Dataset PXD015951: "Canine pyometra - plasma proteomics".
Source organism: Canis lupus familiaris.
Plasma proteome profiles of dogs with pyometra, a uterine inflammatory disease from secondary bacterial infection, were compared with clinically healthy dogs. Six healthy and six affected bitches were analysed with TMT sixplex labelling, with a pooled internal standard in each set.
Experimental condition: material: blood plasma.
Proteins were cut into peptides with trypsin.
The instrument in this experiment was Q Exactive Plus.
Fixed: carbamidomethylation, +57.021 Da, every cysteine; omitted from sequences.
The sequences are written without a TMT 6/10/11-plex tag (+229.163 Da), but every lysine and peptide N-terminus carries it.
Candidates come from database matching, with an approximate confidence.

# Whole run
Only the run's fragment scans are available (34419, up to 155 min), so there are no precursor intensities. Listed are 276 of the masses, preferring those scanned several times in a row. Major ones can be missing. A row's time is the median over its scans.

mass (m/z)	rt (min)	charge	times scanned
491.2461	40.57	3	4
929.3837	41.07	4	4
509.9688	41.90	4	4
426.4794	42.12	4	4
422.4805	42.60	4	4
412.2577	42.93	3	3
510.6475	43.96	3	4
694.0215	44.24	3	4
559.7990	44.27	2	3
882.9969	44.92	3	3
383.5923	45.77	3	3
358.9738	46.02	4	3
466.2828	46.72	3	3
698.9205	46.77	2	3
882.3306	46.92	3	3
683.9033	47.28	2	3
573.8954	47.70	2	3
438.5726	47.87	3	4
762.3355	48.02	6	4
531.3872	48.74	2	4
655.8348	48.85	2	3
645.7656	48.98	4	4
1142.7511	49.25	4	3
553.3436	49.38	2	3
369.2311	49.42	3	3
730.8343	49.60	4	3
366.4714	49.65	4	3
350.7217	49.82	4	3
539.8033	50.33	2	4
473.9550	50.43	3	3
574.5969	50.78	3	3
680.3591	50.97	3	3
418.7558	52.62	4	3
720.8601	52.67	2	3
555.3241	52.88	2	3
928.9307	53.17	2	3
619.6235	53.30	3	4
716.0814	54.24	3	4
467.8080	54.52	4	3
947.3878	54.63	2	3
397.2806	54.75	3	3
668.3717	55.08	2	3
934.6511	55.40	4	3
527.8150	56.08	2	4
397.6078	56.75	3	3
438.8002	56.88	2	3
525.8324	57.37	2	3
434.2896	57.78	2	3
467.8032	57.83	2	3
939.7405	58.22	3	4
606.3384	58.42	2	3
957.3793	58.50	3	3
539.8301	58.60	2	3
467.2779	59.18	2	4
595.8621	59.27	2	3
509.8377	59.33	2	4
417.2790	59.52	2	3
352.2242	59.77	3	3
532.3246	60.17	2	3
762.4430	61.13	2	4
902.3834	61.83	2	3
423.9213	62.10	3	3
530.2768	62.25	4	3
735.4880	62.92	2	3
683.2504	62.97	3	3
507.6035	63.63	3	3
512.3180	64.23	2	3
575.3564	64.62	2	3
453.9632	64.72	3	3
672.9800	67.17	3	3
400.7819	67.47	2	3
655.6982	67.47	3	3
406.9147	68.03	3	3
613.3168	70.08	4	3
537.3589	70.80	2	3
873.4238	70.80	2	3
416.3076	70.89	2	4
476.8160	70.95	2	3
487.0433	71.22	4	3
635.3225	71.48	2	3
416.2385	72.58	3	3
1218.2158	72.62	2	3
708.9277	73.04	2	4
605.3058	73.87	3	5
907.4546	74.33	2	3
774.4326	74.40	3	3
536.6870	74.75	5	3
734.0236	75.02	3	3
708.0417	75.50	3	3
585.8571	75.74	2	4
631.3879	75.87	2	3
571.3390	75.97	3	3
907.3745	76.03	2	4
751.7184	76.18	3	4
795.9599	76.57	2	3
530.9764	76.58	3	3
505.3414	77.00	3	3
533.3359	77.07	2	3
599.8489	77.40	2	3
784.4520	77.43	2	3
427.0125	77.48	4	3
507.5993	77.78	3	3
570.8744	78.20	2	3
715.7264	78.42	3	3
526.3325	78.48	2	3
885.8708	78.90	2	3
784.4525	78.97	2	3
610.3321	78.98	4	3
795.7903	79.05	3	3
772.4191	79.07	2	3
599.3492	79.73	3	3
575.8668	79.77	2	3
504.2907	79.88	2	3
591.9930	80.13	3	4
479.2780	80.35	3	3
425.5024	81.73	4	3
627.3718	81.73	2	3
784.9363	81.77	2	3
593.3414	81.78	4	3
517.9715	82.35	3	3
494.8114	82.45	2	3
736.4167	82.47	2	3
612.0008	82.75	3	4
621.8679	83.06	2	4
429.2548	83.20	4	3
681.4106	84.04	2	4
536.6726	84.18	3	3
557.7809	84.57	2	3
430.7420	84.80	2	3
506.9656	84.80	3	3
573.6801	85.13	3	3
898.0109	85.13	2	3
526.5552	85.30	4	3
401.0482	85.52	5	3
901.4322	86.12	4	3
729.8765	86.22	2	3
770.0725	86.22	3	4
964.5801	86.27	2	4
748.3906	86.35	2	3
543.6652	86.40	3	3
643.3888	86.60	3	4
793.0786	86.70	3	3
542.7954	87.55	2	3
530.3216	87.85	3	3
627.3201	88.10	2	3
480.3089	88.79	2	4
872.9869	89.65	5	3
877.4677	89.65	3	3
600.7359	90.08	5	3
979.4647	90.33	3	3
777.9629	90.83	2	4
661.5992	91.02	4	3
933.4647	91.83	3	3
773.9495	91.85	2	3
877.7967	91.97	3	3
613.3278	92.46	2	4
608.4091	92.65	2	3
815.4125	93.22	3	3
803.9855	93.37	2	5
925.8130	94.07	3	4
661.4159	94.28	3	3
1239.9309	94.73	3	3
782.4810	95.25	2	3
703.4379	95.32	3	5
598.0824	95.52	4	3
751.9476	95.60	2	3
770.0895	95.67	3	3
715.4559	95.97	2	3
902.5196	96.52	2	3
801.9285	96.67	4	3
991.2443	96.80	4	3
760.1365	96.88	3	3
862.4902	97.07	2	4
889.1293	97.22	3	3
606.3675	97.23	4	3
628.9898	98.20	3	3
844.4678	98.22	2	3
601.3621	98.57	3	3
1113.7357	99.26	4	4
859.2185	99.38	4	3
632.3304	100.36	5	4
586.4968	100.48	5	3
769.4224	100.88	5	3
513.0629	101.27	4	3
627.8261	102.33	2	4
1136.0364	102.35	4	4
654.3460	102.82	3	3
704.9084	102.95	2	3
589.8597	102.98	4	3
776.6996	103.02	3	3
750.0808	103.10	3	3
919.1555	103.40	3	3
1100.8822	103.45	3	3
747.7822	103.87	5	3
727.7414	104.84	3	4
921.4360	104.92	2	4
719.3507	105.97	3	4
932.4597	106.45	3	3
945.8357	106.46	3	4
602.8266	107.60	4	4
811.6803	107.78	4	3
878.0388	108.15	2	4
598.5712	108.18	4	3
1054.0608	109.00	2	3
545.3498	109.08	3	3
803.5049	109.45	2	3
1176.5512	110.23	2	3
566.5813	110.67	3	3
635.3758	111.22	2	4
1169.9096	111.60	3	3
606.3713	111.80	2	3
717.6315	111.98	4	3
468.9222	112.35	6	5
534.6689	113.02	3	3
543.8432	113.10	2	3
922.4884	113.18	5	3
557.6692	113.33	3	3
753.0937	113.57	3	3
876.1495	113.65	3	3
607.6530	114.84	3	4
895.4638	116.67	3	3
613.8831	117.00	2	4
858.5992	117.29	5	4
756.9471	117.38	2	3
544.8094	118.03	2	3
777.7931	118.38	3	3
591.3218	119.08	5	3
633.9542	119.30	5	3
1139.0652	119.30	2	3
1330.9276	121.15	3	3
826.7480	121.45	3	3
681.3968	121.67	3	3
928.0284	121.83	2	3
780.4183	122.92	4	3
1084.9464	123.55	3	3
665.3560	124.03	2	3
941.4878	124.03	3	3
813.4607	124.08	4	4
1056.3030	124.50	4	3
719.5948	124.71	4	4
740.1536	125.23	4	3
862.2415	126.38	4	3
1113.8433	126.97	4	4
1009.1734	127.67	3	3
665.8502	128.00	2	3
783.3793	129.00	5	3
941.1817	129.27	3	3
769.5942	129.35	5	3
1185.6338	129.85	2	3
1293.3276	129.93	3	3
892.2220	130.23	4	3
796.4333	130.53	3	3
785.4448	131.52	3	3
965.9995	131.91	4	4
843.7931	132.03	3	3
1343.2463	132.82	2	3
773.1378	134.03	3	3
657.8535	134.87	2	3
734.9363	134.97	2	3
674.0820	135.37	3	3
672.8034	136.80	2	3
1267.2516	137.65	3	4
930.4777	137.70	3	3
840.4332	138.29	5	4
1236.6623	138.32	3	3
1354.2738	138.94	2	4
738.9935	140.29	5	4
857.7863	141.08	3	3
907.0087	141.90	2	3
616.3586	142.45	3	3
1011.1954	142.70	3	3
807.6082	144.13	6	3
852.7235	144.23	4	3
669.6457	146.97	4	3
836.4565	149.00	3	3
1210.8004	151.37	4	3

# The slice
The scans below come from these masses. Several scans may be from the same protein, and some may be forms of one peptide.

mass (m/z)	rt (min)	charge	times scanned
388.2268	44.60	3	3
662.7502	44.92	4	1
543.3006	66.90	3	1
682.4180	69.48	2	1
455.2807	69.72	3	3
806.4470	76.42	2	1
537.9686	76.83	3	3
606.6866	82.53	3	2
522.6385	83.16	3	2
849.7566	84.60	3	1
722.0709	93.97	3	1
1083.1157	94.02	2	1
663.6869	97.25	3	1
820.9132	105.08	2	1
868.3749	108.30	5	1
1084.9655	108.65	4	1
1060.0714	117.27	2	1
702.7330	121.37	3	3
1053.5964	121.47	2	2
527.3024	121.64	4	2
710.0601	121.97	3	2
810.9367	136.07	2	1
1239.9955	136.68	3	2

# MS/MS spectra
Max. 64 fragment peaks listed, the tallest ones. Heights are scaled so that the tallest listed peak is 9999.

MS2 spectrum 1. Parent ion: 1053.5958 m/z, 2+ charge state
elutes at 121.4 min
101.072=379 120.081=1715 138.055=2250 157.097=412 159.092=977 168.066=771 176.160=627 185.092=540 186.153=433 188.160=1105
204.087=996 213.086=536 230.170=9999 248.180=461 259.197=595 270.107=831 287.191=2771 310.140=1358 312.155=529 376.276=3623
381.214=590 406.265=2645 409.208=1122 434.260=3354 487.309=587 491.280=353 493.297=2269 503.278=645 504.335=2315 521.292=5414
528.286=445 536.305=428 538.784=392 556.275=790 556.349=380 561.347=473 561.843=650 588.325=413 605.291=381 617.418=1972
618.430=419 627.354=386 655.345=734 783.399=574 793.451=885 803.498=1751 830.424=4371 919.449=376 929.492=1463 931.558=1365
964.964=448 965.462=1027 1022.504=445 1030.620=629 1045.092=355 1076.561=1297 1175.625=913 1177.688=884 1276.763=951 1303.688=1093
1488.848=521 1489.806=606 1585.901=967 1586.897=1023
Leading candidate: GFSPPDVFVQWLQK
How sure: 99%
Next best: none close
From: Ig-like domain-containing protein (A0A8C0Q5S7)
Matched peaks:
101.072 → imm. Q
120.081 → imm. F
157.097 → int SP-CO
159.092 → imm. W
185.092 → int SP
213.086 → int PD
230.170 → whole tag
259.197 → a1
287.191 → b1
310.140 → int PPD
312.155 → int PDV
376.276 → y1
406.265 → a2
409.208 → int PPDV
434.260 → b2
487.309 → y2-NH3
493.297 → a3
503.278 → b3-H2O
504.335 → y2
521.292 → b3
556.275 → int PPDVF
617.418 → y3
655.345 → int PPDVFV
793.451 → y11^2+
803.498 → y4
830.424 → b6
929.492 → b7
931.558 → y5
1030.620 → y6
1076.561 → b8
1175.625 → b9
1177.688 → y7
1276.763 → y8
1303.688 → b10
1488.848 → y10
1585.901 → y11
1586.897 → y11 iso1

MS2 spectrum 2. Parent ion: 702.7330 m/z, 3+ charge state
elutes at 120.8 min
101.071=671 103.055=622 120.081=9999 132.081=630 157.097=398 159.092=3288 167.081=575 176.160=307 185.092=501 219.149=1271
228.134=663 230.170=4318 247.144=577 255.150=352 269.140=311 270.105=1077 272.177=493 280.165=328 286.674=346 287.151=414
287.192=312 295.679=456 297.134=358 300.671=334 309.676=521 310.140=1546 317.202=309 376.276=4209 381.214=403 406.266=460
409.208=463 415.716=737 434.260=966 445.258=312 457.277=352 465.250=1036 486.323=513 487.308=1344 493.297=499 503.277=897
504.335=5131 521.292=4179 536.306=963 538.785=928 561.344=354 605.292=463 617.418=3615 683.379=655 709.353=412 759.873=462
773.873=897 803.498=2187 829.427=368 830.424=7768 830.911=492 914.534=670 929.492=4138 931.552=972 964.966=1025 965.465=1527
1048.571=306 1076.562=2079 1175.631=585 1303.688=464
The same neutral mass as scan 1, at another charge. Recurring here: that scan's b8, b9, b10, y1, y2, y3, y4 and y5.
Leading candidate: GFSPPDVFVQWLQK
How sure: 99%
Next best: none close
From: Ig-like domain-containing protein (A0A8C0Q5S7)
Matched peaks:
101.071 → imm. Q
120.081 → imm. F
157.097 → int SP-CO
159.092 → imm. W
167.081 → int SP-H2O
185.092 → int SP
219.149 → int VF-CO
228.134 → int VQ
230.170 → whole tag
247.144 → int VF
287.192 → b1
310.140 → int PPD
376.276 → y1
406.266 → a2
409.208 → int PPDV
434.260 → b2
486.323 → y2-H2O
487.308 → y2-NH3
493.297 → a3
503.277 → b3-H2O
504.335 → y2
521.292 → b3
617.418 → y3
803.498 → y4
830.424 → b6
914.534 → y5-NH3
929.492 → b7
931.552 → y5
1048.571 → a8
1076.562 → b8
1175.631 → b9
1303.688 → b10

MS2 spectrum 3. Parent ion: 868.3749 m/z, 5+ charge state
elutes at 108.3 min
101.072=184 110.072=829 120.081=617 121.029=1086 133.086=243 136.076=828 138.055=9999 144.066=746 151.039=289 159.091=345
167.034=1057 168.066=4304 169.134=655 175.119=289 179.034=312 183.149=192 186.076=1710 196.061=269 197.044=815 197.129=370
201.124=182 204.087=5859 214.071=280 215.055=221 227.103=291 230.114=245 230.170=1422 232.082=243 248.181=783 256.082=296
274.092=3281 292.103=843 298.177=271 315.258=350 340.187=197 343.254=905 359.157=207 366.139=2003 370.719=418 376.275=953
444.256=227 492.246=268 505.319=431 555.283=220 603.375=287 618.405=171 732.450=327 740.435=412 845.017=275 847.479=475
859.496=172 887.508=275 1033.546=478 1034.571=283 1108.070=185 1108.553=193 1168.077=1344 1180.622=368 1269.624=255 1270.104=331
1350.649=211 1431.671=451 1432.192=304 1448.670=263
Leading candidate: IPYHFPIEFPEEDN[+2204.7724]R selected as M+1
How sure: 90%
Next best: none close
From: Clusterin (CLU, P25473)
Matched peaks:
110.072 → imm. H
120.081 → imm. F
136.076 → imm. Y
138.055 → oxonium HexNAc fragment
144.066 → oxonium HexNAc fragment
168.066 → oxonium HexNAc-2H2O
175.119 → y1
186.076 → oxonium HexNAc-H2O
204.087 → oxonium HexNAc
227.103 → int PE
230.170 → whole tag
274.092 → oxonium NeuAc-H2O
292.103 → oxonium NeuAc
315.258 → a1
340.187 → int PIE
343.254 → b1
366.139 → oxonium HexHexNAc
370.719 → b4^2+
444.256 → b5^2+
603.375 → b3
740.435 → b4
887.508 → b5
1168.077 → Y1^2+
1269.624 → Y2^2+
1350.649 → Y3^2+
1431.671 → Y4^2+

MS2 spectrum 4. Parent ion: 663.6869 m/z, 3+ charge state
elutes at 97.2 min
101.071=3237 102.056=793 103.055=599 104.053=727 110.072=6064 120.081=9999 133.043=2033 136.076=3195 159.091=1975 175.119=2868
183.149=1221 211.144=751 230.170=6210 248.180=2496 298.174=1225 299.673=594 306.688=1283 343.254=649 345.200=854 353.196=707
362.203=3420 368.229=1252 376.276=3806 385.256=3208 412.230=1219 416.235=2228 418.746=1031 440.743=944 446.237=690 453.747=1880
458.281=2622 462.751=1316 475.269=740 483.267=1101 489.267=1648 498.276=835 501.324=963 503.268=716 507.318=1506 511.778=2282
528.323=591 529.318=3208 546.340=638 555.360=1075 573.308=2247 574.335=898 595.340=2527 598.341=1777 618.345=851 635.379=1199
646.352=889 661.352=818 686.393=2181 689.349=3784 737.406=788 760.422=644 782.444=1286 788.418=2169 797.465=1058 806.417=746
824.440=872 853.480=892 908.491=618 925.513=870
Leading candidate: DAICVFEQNQGLPLR
How sure: 99%
Next best: none close
From: Amine oxidase (A0A8C0RAG5)
Matched peaks:
101.071 → imm. Q
102.056 → imm. E
120.081 → imm. F
133.043 → imm. C(cam)
175.119 → y1
230.170 → whole tag
345.200 → b1
368.229 → y3-NH3
385.256 → y3
416.235 → b2
501.324 → a3
529.318 → b3
555.360 → y5
661.352 → a4
689.349 → b4
760.422 → a5
788.418 → b5
797.465 → y7
908.491 → y8-NH3

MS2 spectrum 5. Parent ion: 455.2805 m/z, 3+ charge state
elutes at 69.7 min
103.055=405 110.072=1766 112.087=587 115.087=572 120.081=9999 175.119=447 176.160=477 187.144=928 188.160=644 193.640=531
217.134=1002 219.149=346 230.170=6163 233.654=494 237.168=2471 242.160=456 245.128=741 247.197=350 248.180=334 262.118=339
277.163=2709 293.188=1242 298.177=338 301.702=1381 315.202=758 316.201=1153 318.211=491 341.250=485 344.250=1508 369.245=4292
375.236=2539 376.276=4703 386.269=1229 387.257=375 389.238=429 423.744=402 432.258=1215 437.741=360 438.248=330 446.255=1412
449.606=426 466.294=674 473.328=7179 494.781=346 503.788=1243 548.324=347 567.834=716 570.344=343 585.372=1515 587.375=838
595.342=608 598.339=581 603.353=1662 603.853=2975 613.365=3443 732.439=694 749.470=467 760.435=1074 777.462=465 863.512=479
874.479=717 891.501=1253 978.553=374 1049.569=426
Leading candidate: RPFFNPK
How sure: 95%
Next best: none close
From: Clusterin (CLU, P25473)
Matched peaks:
112.087 → imm. R-NH3
120.081 → imm. F
193.640 → b1^2+
217.134 → int PF-CO
230.170 → whole tag
233.654 → b2-NH3^2+
237.168 → y2^2+
245.128 → int PF
262.118 → int FN
376.276 → y1
386.269 → b1
389.238 → b4^2+
437.741 → b5-NH3^2+
446.255 → b5^2+
449.606 → precursor-NH3^3+
466.294 → b2-NH3
473.328 → y2
494.781 → b6^2+
570.344 → y3-NH3
587.375 → y3
613.365 → b3-NH3
749.470 → a4
760.435 → b4-NH3
777.462 → b4
863.512 → a5
874.479 → b5-NH3
891.501 → b5
978.553 → y6

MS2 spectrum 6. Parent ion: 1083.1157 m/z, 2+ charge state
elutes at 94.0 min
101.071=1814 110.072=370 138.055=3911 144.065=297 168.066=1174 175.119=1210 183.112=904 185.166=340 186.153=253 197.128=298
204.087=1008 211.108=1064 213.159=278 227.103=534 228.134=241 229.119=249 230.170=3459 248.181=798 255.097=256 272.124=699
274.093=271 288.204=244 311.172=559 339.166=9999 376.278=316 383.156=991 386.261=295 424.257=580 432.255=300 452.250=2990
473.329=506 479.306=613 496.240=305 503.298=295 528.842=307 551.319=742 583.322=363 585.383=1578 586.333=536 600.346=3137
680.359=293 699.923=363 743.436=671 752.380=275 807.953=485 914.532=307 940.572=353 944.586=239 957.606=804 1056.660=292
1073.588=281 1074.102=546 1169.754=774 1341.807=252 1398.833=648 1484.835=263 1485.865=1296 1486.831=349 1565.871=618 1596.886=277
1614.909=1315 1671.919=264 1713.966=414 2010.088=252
Leading candidate: EQLKLCLAAEGFGNR selected as M+1
How sure: 35%
Next best: other [65%]
From: Ryanodine receptor 1 (RYR1, A0A8P0N8I7), if the peptide is right
Matched peaks:
175.119 → y1
583.322 → b3-NH3
600.346 → b3
743.436 → b9^2+
807.953 → b10^2+
940.572 → b4-NH3
957.606 → b4
1073.588 → precursor-H2O^2+
1485.865 → b9
1596.886 → b10-H2O
1614.909 → b10
1671.919 → b11

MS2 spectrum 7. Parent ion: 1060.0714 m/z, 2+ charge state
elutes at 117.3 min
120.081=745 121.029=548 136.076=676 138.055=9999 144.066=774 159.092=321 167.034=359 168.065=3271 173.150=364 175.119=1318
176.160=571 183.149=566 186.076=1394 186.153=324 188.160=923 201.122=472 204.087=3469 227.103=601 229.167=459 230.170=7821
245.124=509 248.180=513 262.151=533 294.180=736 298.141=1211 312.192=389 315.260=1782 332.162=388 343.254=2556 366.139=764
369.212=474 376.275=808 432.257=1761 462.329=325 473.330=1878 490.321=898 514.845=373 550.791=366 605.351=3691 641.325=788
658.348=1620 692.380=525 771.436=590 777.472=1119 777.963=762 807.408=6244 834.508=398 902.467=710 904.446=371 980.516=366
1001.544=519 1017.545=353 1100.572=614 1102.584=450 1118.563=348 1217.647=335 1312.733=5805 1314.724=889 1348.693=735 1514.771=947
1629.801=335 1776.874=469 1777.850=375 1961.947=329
Leading candidate: LFDSDPITVMIPEAVSR
How sure: 99%
Next best: none close
From: Clusterin (CLU, P25473)
Matched peaks:
120.081 → imm. F
175.119 → y1
201.122 → int TV
227.103 → int PE
230.170 → whole tag
245.124 → y2-NH3
262.151 → y2
294.180 → int PIT-H2O
298.141 → int PEA
312.192 → int PIT
315.260 → a1
332.162 → int TVM
343.254 → b1
432.257 → y4
462.329 → a2
490.321 → b2
605.351 → b3
641.325 → y6-NH3
658.348 → y6
692.380 → b4
771.436 → y7
807.408 → b5
902.467 → y8
904.446 → b6
1001.544 → y9
1017.545 → b7
1100.572 → b8-H2O
1102.584 → y10
1217.647 → b9
1312.733 → y12
1348.693 → b10
1514.771 → y14
1629.801 → y15
1776.874 → y16

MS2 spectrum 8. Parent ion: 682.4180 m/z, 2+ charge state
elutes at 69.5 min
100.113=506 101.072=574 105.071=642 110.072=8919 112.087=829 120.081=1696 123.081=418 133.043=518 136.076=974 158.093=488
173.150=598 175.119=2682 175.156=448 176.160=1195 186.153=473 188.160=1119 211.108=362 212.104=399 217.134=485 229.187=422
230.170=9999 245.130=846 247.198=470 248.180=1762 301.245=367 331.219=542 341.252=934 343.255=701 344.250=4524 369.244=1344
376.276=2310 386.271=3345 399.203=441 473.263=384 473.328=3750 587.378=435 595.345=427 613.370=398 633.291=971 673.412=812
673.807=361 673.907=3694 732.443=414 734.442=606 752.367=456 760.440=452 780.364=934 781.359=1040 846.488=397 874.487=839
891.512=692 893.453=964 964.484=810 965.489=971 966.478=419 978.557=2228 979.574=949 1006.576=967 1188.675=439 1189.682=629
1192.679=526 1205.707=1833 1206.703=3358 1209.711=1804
The same neutral mass as scan 5, in a different charge state and at about the same time. The peaks in common include scan 5's b1, b5, y1, y2, y3 and y6.
Leading candidate: RPFFNPK
How sure: 98%
Next best: none close
From: Clusterin (CLU, P25473)
Matched peaks:
112.087 → imm. R-NH3
120.081 → imm. F
230.170 → whole tag
376.276 → y1
386.271 → b1
473.328 → y2
587.378 → y3
613.370 → b3-NH3
673.412 → precursor-H2O^2+
673.907 → precursor-NH3^2+
734.442 → y4
760.440 → b4-NH3
874.487 → b5-NH3
891.512 → b5
978.557 → y6

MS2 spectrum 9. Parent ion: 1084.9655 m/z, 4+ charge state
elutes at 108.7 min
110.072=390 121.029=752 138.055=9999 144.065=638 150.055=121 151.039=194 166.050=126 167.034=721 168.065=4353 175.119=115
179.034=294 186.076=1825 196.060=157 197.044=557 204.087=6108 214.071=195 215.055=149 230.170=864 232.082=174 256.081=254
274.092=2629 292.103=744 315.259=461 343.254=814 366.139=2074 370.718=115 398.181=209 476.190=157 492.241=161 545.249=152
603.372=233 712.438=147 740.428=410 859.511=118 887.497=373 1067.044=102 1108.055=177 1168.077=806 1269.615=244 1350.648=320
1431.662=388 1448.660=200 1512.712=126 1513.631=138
Leading candidate: IPYHFPIEFPEEDN[+2204.7724]R
How sure: 90%
Next best: none close
From: Clusterin (CLU, P25473)
Matched peaks:
110.072 → imm. H
138.055 → oxonium HexNAc fragment
144.065 → oxonium HexNAc fragment
168.065 → oxonium HexNAc-2H2O
175.119 → y1
186.076 → oxonium HexNAc-H2O
204.087 → oxonium HexNAc
230.170 → whole tag
274.092 → oxonium NeuAc-H2O
292.103 → oxonium NeuAc
315.259 → a1
343.254 → b1
366.139 → oxonium HexHexNAc
370.718 → b4^2+
398.181 → int PYH
545.249 → int PYHF
603.372 → b3
712.438 → a4
740.428 → b4
887.497 → b5
1168.077 → Y1^2+
1269.615 → Y2^2+
1350.648 → Y3^2+
1431.662 → Y4^2+

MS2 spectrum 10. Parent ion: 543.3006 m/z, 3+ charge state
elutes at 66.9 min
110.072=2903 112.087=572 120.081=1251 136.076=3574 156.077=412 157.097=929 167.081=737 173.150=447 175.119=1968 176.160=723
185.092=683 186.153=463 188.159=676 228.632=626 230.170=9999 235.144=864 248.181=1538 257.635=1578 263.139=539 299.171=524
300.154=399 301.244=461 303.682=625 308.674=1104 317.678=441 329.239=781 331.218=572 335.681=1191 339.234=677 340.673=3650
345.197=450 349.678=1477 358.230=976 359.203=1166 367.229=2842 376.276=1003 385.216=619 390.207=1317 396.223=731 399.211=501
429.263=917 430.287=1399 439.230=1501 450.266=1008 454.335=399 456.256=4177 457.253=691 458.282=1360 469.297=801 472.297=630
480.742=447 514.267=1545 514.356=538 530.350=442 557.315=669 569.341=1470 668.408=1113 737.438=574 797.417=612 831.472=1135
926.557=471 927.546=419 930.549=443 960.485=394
Leading candidate: HM[+15.9949]PSVYVLPPSR
How sure: 99%
Next best: none close
From: Ig-like domain-containing protein (A0A8C0Q5S7)
Matched peaks:
110.072 → imm. H
112.087 → imm. R-NH3
136.076 → imm. Y
157.097 → int PS-CO
167.081 → int PS-H2O
175.119 → y1
185.092 → int PS
228.632 → y4^2+
230.170 → whole tag
235.144 → int VY-CO
257.635 → b2^2+
263.139 → int VY
339.234 → a1
340.673 → b4-H2O^2+
349.678 → b4^2+
359.203 → y3
367.229 → b1
390.207 → b5-H2O^2+
399.211 → b5^2+
439.230 → y4-NH3
450.266 → b2-CH4SO
456.256 → y4
480.742 → b6^2+
514.267 → b2
569.341 → y5
668.408 → y6
797.417 → b5
831.472 → y7
960.485 → b6

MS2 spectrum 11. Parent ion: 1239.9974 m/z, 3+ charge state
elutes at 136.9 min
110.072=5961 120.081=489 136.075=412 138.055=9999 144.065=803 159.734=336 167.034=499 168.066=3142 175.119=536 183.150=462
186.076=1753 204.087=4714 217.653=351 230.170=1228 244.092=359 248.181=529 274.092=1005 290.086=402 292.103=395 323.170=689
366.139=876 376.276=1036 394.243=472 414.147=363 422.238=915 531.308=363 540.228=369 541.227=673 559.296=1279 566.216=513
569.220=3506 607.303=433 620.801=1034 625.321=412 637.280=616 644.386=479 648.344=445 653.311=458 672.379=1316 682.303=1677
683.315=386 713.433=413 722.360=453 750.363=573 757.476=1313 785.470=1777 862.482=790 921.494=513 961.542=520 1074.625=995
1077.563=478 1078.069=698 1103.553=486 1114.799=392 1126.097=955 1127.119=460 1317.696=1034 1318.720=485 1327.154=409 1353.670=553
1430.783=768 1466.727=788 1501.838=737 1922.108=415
Leading candidate: none found

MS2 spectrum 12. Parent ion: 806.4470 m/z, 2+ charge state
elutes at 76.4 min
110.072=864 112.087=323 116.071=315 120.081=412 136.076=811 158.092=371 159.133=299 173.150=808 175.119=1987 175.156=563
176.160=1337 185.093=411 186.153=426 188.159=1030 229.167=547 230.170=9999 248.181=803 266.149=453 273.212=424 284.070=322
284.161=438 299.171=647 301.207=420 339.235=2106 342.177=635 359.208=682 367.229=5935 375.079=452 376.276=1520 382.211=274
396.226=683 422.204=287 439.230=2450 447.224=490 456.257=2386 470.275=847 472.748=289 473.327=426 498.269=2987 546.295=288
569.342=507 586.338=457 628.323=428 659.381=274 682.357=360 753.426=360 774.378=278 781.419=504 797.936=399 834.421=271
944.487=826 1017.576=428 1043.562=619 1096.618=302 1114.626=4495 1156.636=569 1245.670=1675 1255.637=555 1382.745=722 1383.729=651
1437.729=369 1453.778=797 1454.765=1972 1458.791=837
Compared with scan 10, this peptide measures about 16.00 Da lighter. The peaks in common include that scan's b1, y1, y3, y4 and y5. Moved by the same mass, divided by the ion's charge: scan 10's b2 to 498.269, b5 to 781.419, b6 to 944.487, b6^2+ to 472.748.
Leading candidate: HMPSVYVLPPSR
How sure: 99%
Next best: none close
From: Ig-like domain-containing protein (A0A8C0Q5S7)
Matched peaks:
110.072 → imm. H
112.087 → imm. R-NH3
136.076 → imm. Y
158.092 → y1-NH3
175.119 → y1
185.093 → int PS
230.170 → whole tag
266.149 → int PSV-H2O
284.161 → int PSV
339.235 → a1
342.177 → y3-NH3
359.208 → y3
367.229 → b1
439.230 → y4-NH3
447.224 → int PSVY
456.257 → y4
470.275 → a2
472.748 → b6^2+
498.269 → b2
546.295 → int PSVYV
569.342 → y5
659.381 → int PSVYVL
682.357 → b4
753.426 → a5
781.419 → b5
797.936 → precursor-NH3^2+
944.487 → b6
1017.576 → y9
1043.562 → b7
1096.618 → y10-H2O
1114.626 → y10
1156.636 → b8
1245.670 → y11

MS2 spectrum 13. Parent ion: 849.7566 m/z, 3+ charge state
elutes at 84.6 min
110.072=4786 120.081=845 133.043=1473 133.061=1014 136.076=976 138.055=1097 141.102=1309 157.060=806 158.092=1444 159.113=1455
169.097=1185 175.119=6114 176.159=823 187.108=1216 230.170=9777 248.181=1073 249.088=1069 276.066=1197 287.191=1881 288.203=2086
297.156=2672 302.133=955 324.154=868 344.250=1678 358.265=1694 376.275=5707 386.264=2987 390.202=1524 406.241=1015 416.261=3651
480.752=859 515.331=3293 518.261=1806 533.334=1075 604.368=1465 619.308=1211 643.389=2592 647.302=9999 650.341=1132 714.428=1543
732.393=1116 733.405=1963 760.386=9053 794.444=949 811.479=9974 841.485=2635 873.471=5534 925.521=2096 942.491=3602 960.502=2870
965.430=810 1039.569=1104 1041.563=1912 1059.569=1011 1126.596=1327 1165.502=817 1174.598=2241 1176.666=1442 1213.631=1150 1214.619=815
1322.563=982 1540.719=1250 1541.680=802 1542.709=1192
Leading candidate: CQEILSVDCSSNNPAQVQLR
How sure: 99%
Next best: none close
From: Clusterin (CLU, P25473)
Matched peaks:
133.043 → imm. C(cam)
141.102 → int PA-CO
158.092 → y1-NH3
159.113 → int SV-CO
169.097 → int PA
175.119 → y1
187.108 → int SV
230.170 → whole tag
276.066 → int DC
288.203 → y2
297.156 → int PAQ
302.133 → int SVD
390.202 → b1
406.241 → y7^2+
416.261 → y3
515.331 → y4
518.261 → b2
619.308 → a3
643.389 → y5
647.302 → b3
714.428 → y6
732.393 → a4
760.386 → b4
811.479 → y7
873.471 → b5
925.521 → y8
942.491 → b6-H2O
960.502 → b6
1039.569 → y9
1041.563 → b7-H2O
1059.569 → b7
1126.596 → y10
1174.598 → b8
1213.631 → y11

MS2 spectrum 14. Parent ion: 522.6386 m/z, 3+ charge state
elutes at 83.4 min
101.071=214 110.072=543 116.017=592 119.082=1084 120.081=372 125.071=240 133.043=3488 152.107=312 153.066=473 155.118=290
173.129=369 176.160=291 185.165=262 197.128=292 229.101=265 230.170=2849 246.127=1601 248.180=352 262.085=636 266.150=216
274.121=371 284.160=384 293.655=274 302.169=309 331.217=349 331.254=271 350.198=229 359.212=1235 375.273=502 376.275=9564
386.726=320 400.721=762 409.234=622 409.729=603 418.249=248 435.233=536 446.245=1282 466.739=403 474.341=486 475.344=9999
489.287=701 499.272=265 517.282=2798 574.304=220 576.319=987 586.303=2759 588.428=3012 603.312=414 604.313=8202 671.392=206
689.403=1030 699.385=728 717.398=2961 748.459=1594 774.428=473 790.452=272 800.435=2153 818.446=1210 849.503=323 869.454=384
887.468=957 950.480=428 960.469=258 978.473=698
Leading candidate: ESASLTCLVK
How sure: 99%
Next best: none close
From: Ig-like domain-containing protein (A0A8C0Q5S7)
Matched peaks:
133.043 → imm. C(cam)
230.170 → whole tag
246.127 → int CL-CO
262.085 → int TC
274.121 → int CL
284.160 → int SLT-H2O
302.169 → int SLT
331.217 → a1
359.212 → b1
376.275 → y1
418.249 → a2
446.245 → b2
475.344 → y2
489.287 → a3
499.272 → b3-H2O
517.282 → b3
576.319 → a4
586.303 → b4-H2O
588.428 → y3
604.313 → b4
689.403 → a5
699.385 → b5-H2O
717.398 → b5
748.459 → y4
790.452 → a6
800.435 → b6-H2O
818.446 → b6
849.503 → y5
950.480 → a7
960.469 → b7-H2O
978.473 → b7

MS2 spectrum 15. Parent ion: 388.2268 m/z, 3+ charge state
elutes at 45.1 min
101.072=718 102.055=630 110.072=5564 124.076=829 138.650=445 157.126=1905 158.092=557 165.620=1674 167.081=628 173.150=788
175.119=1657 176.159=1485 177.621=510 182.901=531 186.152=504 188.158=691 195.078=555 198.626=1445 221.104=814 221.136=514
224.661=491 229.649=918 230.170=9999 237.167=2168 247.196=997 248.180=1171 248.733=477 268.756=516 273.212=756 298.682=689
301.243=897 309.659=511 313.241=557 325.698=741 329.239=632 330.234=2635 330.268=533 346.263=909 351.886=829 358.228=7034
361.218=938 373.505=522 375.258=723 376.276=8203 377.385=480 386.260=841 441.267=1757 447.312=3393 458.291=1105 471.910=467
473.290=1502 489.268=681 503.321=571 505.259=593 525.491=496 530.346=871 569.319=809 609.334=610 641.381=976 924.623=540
Leading candidate: no reliable match

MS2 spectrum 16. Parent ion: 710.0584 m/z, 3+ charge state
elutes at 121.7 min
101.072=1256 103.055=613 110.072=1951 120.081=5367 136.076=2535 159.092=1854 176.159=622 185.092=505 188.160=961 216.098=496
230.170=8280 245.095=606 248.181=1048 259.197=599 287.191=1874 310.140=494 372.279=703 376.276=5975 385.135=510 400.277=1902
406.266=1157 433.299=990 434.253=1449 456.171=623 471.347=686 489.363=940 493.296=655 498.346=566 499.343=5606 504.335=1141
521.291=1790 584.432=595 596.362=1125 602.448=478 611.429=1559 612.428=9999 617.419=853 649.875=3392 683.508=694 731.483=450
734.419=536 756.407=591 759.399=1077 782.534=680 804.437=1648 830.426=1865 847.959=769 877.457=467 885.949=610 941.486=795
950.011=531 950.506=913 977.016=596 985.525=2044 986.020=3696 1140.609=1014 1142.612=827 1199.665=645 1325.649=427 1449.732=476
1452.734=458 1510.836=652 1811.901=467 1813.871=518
Leading candidate: not identified

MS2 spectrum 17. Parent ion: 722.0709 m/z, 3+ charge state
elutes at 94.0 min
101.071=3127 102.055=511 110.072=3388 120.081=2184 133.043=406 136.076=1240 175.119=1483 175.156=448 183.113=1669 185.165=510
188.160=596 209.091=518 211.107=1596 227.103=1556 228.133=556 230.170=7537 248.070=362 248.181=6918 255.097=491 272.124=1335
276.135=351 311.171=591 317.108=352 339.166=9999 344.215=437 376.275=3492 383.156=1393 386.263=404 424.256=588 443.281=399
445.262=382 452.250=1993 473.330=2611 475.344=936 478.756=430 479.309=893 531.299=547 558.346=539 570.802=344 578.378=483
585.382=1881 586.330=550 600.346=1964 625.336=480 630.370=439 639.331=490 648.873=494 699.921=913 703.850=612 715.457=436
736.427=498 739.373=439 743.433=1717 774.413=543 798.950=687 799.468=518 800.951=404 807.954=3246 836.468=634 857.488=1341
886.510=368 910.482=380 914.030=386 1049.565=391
Leading candidate: no peptide assigned

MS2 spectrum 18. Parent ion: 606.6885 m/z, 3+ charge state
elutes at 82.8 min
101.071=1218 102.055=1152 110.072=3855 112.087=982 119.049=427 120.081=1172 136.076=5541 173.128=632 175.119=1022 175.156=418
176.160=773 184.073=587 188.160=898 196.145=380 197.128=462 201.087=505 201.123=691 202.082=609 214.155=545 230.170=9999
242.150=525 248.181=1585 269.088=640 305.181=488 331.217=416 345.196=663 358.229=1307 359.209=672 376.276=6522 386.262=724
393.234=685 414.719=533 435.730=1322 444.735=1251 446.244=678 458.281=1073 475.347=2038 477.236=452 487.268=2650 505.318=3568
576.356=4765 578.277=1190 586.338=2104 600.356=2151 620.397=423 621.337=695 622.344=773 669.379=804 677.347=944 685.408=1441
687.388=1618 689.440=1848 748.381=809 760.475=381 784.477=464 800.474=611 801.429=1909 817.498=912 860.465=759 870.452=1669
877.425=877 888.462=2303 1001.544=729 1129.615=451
Leading candidate: QELSNSLQIAEK
How sure: 90%
Next best: none close
From: Clusterin (CLU, P25473)
Matched peaks:
101.071 → imm. Q
102.055 → imm. E
230.170 → whole tag
358.229 → b1
376.276 → y1
487.268 → b2
505.318 → y2
576.356 → y3
600.356 → b3
669.379 → b4-H2O
687.388 → b4
689.440 → y4
800.474 → y5-NH3
801.429 → b5
817.498 → y5
860.465 → a6
870.452 → b6-H2O
888.462 → b6
1001.544 → b7
1129.615 → b8

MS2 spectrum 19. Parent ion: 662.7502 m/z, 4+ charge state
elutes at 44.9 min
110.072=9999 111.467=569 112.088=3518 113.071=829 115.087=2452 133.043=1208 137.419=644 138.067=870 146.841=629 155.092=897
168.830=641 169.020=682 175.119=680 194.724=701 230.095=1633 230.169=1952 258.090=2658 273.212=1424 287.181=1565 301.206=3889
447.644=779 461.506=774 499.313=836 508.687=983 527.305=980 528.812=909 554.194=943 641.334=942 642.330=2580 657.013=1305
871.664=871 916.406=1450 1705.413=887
Leading candidate: no peptide assigned

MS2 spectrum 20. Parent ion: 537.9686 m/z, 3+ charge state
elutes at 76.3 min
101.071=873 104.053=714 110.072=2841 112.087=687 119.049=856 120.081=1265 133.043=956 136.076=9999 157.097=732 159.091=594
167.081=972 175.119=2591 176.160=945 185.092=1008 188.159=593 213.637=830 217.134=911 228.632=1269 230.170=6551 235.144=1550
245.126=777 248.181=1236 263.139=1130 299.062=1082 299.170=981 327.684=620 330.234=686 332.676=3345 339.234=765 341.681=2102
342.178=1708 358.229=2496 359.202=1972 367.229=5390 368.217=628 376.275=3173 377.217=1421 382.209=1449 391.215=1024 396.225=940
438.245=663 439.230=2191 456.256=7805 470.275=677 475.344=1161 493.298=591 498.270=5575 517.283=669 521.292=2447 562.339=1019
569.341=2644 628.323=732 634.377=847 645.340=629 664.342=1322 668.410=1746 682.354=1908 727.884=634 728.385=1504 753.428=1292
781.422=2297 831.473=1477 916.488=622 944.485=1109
The same neutral mass as scan 12, in a different charge state and at about the same time. Recurring here: that scan's b2, b4, b5, b6, y1, y3, y4 and y5.
Leading candidate: HMPSVYVLPPSR
How sure: 99%
Next best: none close
From: Ig-like domain-containing protein (A0A8C0Q5S7)
Matched peaks:
104.053 → imm. M
110.072 → imm. H
112.087 → imm. R-NH3
136.076 → imm. Y
157.097 → int PS-CO
167.081 → int PS-H2O
175.119 → y1
185.092 → int PS
228.632 → y4^2+
230.170 → whole tag
235.144 → int VY-CO
245.126 → y2-NH3
263.139 → int VY
332.676 → b4-H2O^2+
339.234 → a1
341.681 → b4^2+
342.178 → y3-NH3
359.202 → y3
367.229 → b1
382.209 → b5-H2O^2+
391.215 → b5^2+
438.245 → y4-H2O
439.230 → y4-NH3
456.256 → y4
470.275 → a2
498.270 → b2
569.341 → y5
664.342 → b4-H2O
668.410 → y6
682.354 → b4
753.428 → a5
781.422 → b5
831.473 → y7
916.488 → a6
944.485 → b6

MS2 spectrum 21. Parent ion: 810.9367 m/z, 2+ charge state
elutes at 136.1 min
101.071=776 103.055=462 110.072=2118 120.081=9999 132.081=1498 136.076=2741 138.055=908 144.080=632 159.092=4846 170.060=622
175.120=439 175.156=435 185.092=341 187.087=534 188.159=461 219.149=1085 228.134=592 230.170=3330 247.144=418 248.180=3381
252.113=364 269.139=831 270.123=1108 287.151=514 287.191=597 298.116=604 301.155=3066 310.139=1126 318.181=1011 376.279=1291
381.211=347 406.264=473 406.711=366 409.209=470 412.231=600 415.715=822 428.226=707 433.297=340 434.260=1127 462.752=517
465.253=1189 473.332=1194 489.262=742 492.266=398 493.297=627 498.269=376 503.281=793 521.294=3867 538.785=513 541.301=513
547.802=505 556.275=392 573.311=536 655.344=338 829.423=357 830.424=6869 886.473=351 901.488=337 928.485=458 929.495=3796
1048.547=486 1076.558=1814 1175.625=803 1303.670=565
Relative to scan 1, the neutral mass is about 485.32 Da lighter. Shared peaks include that scan's b1, b2, b3, b6, b7, b8, b9 and b10. Shifted by that mass: scan 1's y4 to 318.181 (y2 here).
Leading candidate: GFSPPDVFVQWL
How sure: 99%
Next best: none close
From: Ig-like domain-containing protein (A0A8C0Q5S7)
Matched peaks:
101.071 → imm. Q
120.081 → imm. F
159.092 → imm. W
185.092 → int SP
219.149 → int VF-CO
228.134 → int VQ
230.170 → whole tag
247.144 → int VF
287.191 → b1
310.139 → int PPD
318.181 → y2
406.264 → a2
409.209 → int PPDV
428.226 → y3-H2O
434.260 → b2
493.297 → a3
503.281 → b3-H2O
521.294 → b3
556.275 → int PPDVF
655.344 → int PPDVFV
830.424 → b6
929.495 → b7
1076.558 → b8
1175.625 → b9
1303.670 → b10

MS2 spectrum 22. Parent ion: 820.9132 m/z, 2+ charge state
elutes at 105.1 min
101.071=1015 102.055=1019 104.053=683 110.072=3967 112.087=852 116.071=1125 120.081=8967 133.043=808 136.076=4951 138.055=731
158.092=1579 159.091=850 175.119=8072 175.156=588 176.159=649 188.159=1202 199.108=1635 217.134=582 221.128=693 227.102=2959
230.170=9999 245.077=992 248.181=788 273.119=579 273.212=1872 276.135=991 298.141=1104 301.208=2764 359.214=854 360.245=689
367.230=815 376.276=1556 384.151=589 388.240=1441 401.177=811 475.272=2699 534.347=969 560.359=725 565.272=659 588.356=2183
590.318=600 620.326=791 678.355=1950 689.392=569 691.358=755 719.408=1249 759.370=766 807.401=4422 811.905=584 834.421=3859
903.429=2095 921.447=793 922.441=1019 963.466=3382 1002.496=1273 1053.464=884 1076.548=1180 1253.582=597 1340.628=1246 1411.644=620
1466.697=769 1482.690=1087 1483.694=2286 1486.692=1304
Leading candidate: ASSIMDELFQDR
How sure: 99%
Next best: none close
From: Clusterin (CLU, P25473)
Matched peaks:
101.071 → imm. Q
102.055 → imm. E
104.053 → imm. M
112.087 → imm. R-NH3
120.081 → imm. F
158.092 → y1-NH3
175.119 → y1
230.170 → whole tag
245.077 → int DE
273.119 → y2-NH3
273.212 → a1
276.135 → int FQ
301.208 → b1
360.245 → a2
388.240 → b2
401.177 → y3-NH3
475.272 → b3
560.359 → a4
565.272 → y4
588.356 → b4
678.355 → y5
807.401 → y6
811.905 → precursor-H2O^2+
834.421 → b6
963.466 → b7
1053.464 → y8
1076.548 → b8
1253.582 → y10
1340.628 → y11
1466.697 → b11

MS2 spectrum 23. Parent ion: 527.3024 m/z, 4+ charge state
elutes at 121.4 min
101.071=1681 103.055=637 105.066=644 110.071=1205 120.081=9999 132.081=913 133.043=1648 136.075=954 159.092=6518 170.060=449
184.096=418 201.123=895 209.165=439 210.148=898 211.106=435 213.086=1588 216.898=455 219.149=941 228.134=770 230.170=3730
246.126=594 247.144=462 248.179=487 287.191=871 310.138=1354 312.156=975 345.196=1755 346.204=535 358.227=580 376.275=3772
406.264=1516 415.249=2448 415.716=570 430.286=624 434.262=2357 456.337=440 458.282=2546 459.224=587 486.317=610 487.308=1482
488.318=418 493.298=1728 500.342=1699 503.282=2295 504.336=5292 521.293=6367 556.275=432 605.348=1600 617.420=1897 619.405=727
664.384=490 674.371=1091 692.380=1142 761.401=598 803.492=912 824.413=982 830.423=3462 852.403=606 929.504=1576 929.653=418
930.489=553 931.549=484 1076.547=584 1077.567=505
Same neutral mass as scan 2, in a different charge state. The peaks in common include scan 2's b6, b7, b8, y1, y2, y3, y4 and y5.
Leading candidate: GFSPPDVFVQWLQK
How sure: 99%
Next best: none close
From: Ig-like domain-containing protein (A0A8C0Q5S7)
Matched peaks:
101.071 → imm. Q
120.081 → imm. F
159.092 → imm. W
213.086 → int PD
219.149 → int VF-CO
228.134 → int VQ
230.170 → whole tag
247.144 → int VF
287.191 → b1
310.138 → int PPD
312.156 → int PDV
376.275 → y1
406.264 → a2
434.262 → b2
459.224 → int PDVF
487.308 → y2-NH3
493.298 → a3
503.282 → b3-H2O
504.336 → y2
521.293 → b3
556.275 → int PPDVF
617.420 → y3
803.492 → y4
830.423 → b6
929.504 → b7
931.549 → y5
1076.547 → b8

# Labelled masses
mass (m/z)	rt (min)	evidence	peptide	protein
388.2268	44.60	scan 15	unknown	-
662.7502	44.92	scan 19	unknown	-
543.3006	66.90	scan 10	HM[+15.9949]PSVYVLPPSR	Ig-like domain-containing protein (A0A8C0Q5S7)
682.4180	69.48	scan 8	RPFFNPK	CLU
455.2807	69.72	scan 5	RPFFNPK	CLU
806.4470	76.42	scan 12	HMPSVYVLPPSR	Ig-like domain-containing protein (A0A8C0Q5S7)
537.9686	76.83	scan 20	HMPSVYVLPPSR	Ig-like domain-containing protein (A0A8C0Q5S7)
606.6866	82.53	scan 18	QELSNSLQIAEK	CLU
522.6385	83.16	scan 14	ESASLTCLVK	Ig-like domain-containing protein (A0A8C0Q5S7)
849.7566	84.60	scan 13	CQEILSVDCSSNNPAQVQLR	CLU
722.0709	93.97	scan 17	unknown	-
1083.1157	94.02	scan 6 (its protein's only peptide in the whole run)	EQLKLCLAAEGFGNR selected as M+1 (only a guess)	RYR1, if the peptide is right (rests on one peptide)
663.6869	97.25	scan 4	DAICVFEQNQGLPLR	Amine oxidase (A0A8C0RAG5)
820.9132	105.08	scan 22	ASSIMDELFQDR	CLU
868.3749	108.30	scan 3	IPYHFPIEFPEEDN[+2204.7724]R selected as M+1	CLU
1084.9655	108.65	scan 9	IPYHFPIEFPEEDN[+2204.7724]R	CLU
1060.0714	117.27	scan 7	LFDSDPITVMIPEAVSR	CLU
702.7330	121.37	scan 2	GFSPPDVFVQWLQK	Ig-like domain-containing protein (A0A8C0Q5S7)
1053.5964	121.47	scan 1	GFSPPDVFVQWLQK	Ig-like domain-containing protein (A0A8C0Q5S7)
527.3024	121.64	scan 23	GFSPPDVFVQWLQK	Ig-like domain-containing protein (A0A8C0Q5S7)
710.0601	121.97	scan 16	unknown	-
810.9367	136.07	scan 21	GFSPPDVFVQWL	Ig-like domain-containing protein (A0A8C0Q5S7)
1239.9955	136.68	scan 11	unknown	-

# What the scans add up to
- Scans 1, 2, 10, 12, 14, 20, 21 and 23: 4 peptides of Ig-like domain-containing protein (A0A8C0Q5S7). These scans cover residues 305-316 and 323-346 of its 485 residues.
- Scans 3, 5, 7, 8, 9, 13, 18 and 22: 6 peptides of Clusterin (CLU, P25473). These scans cover residues 183-194, 215-221, 264-278, 301-332 and 405-421 of its 445 residues.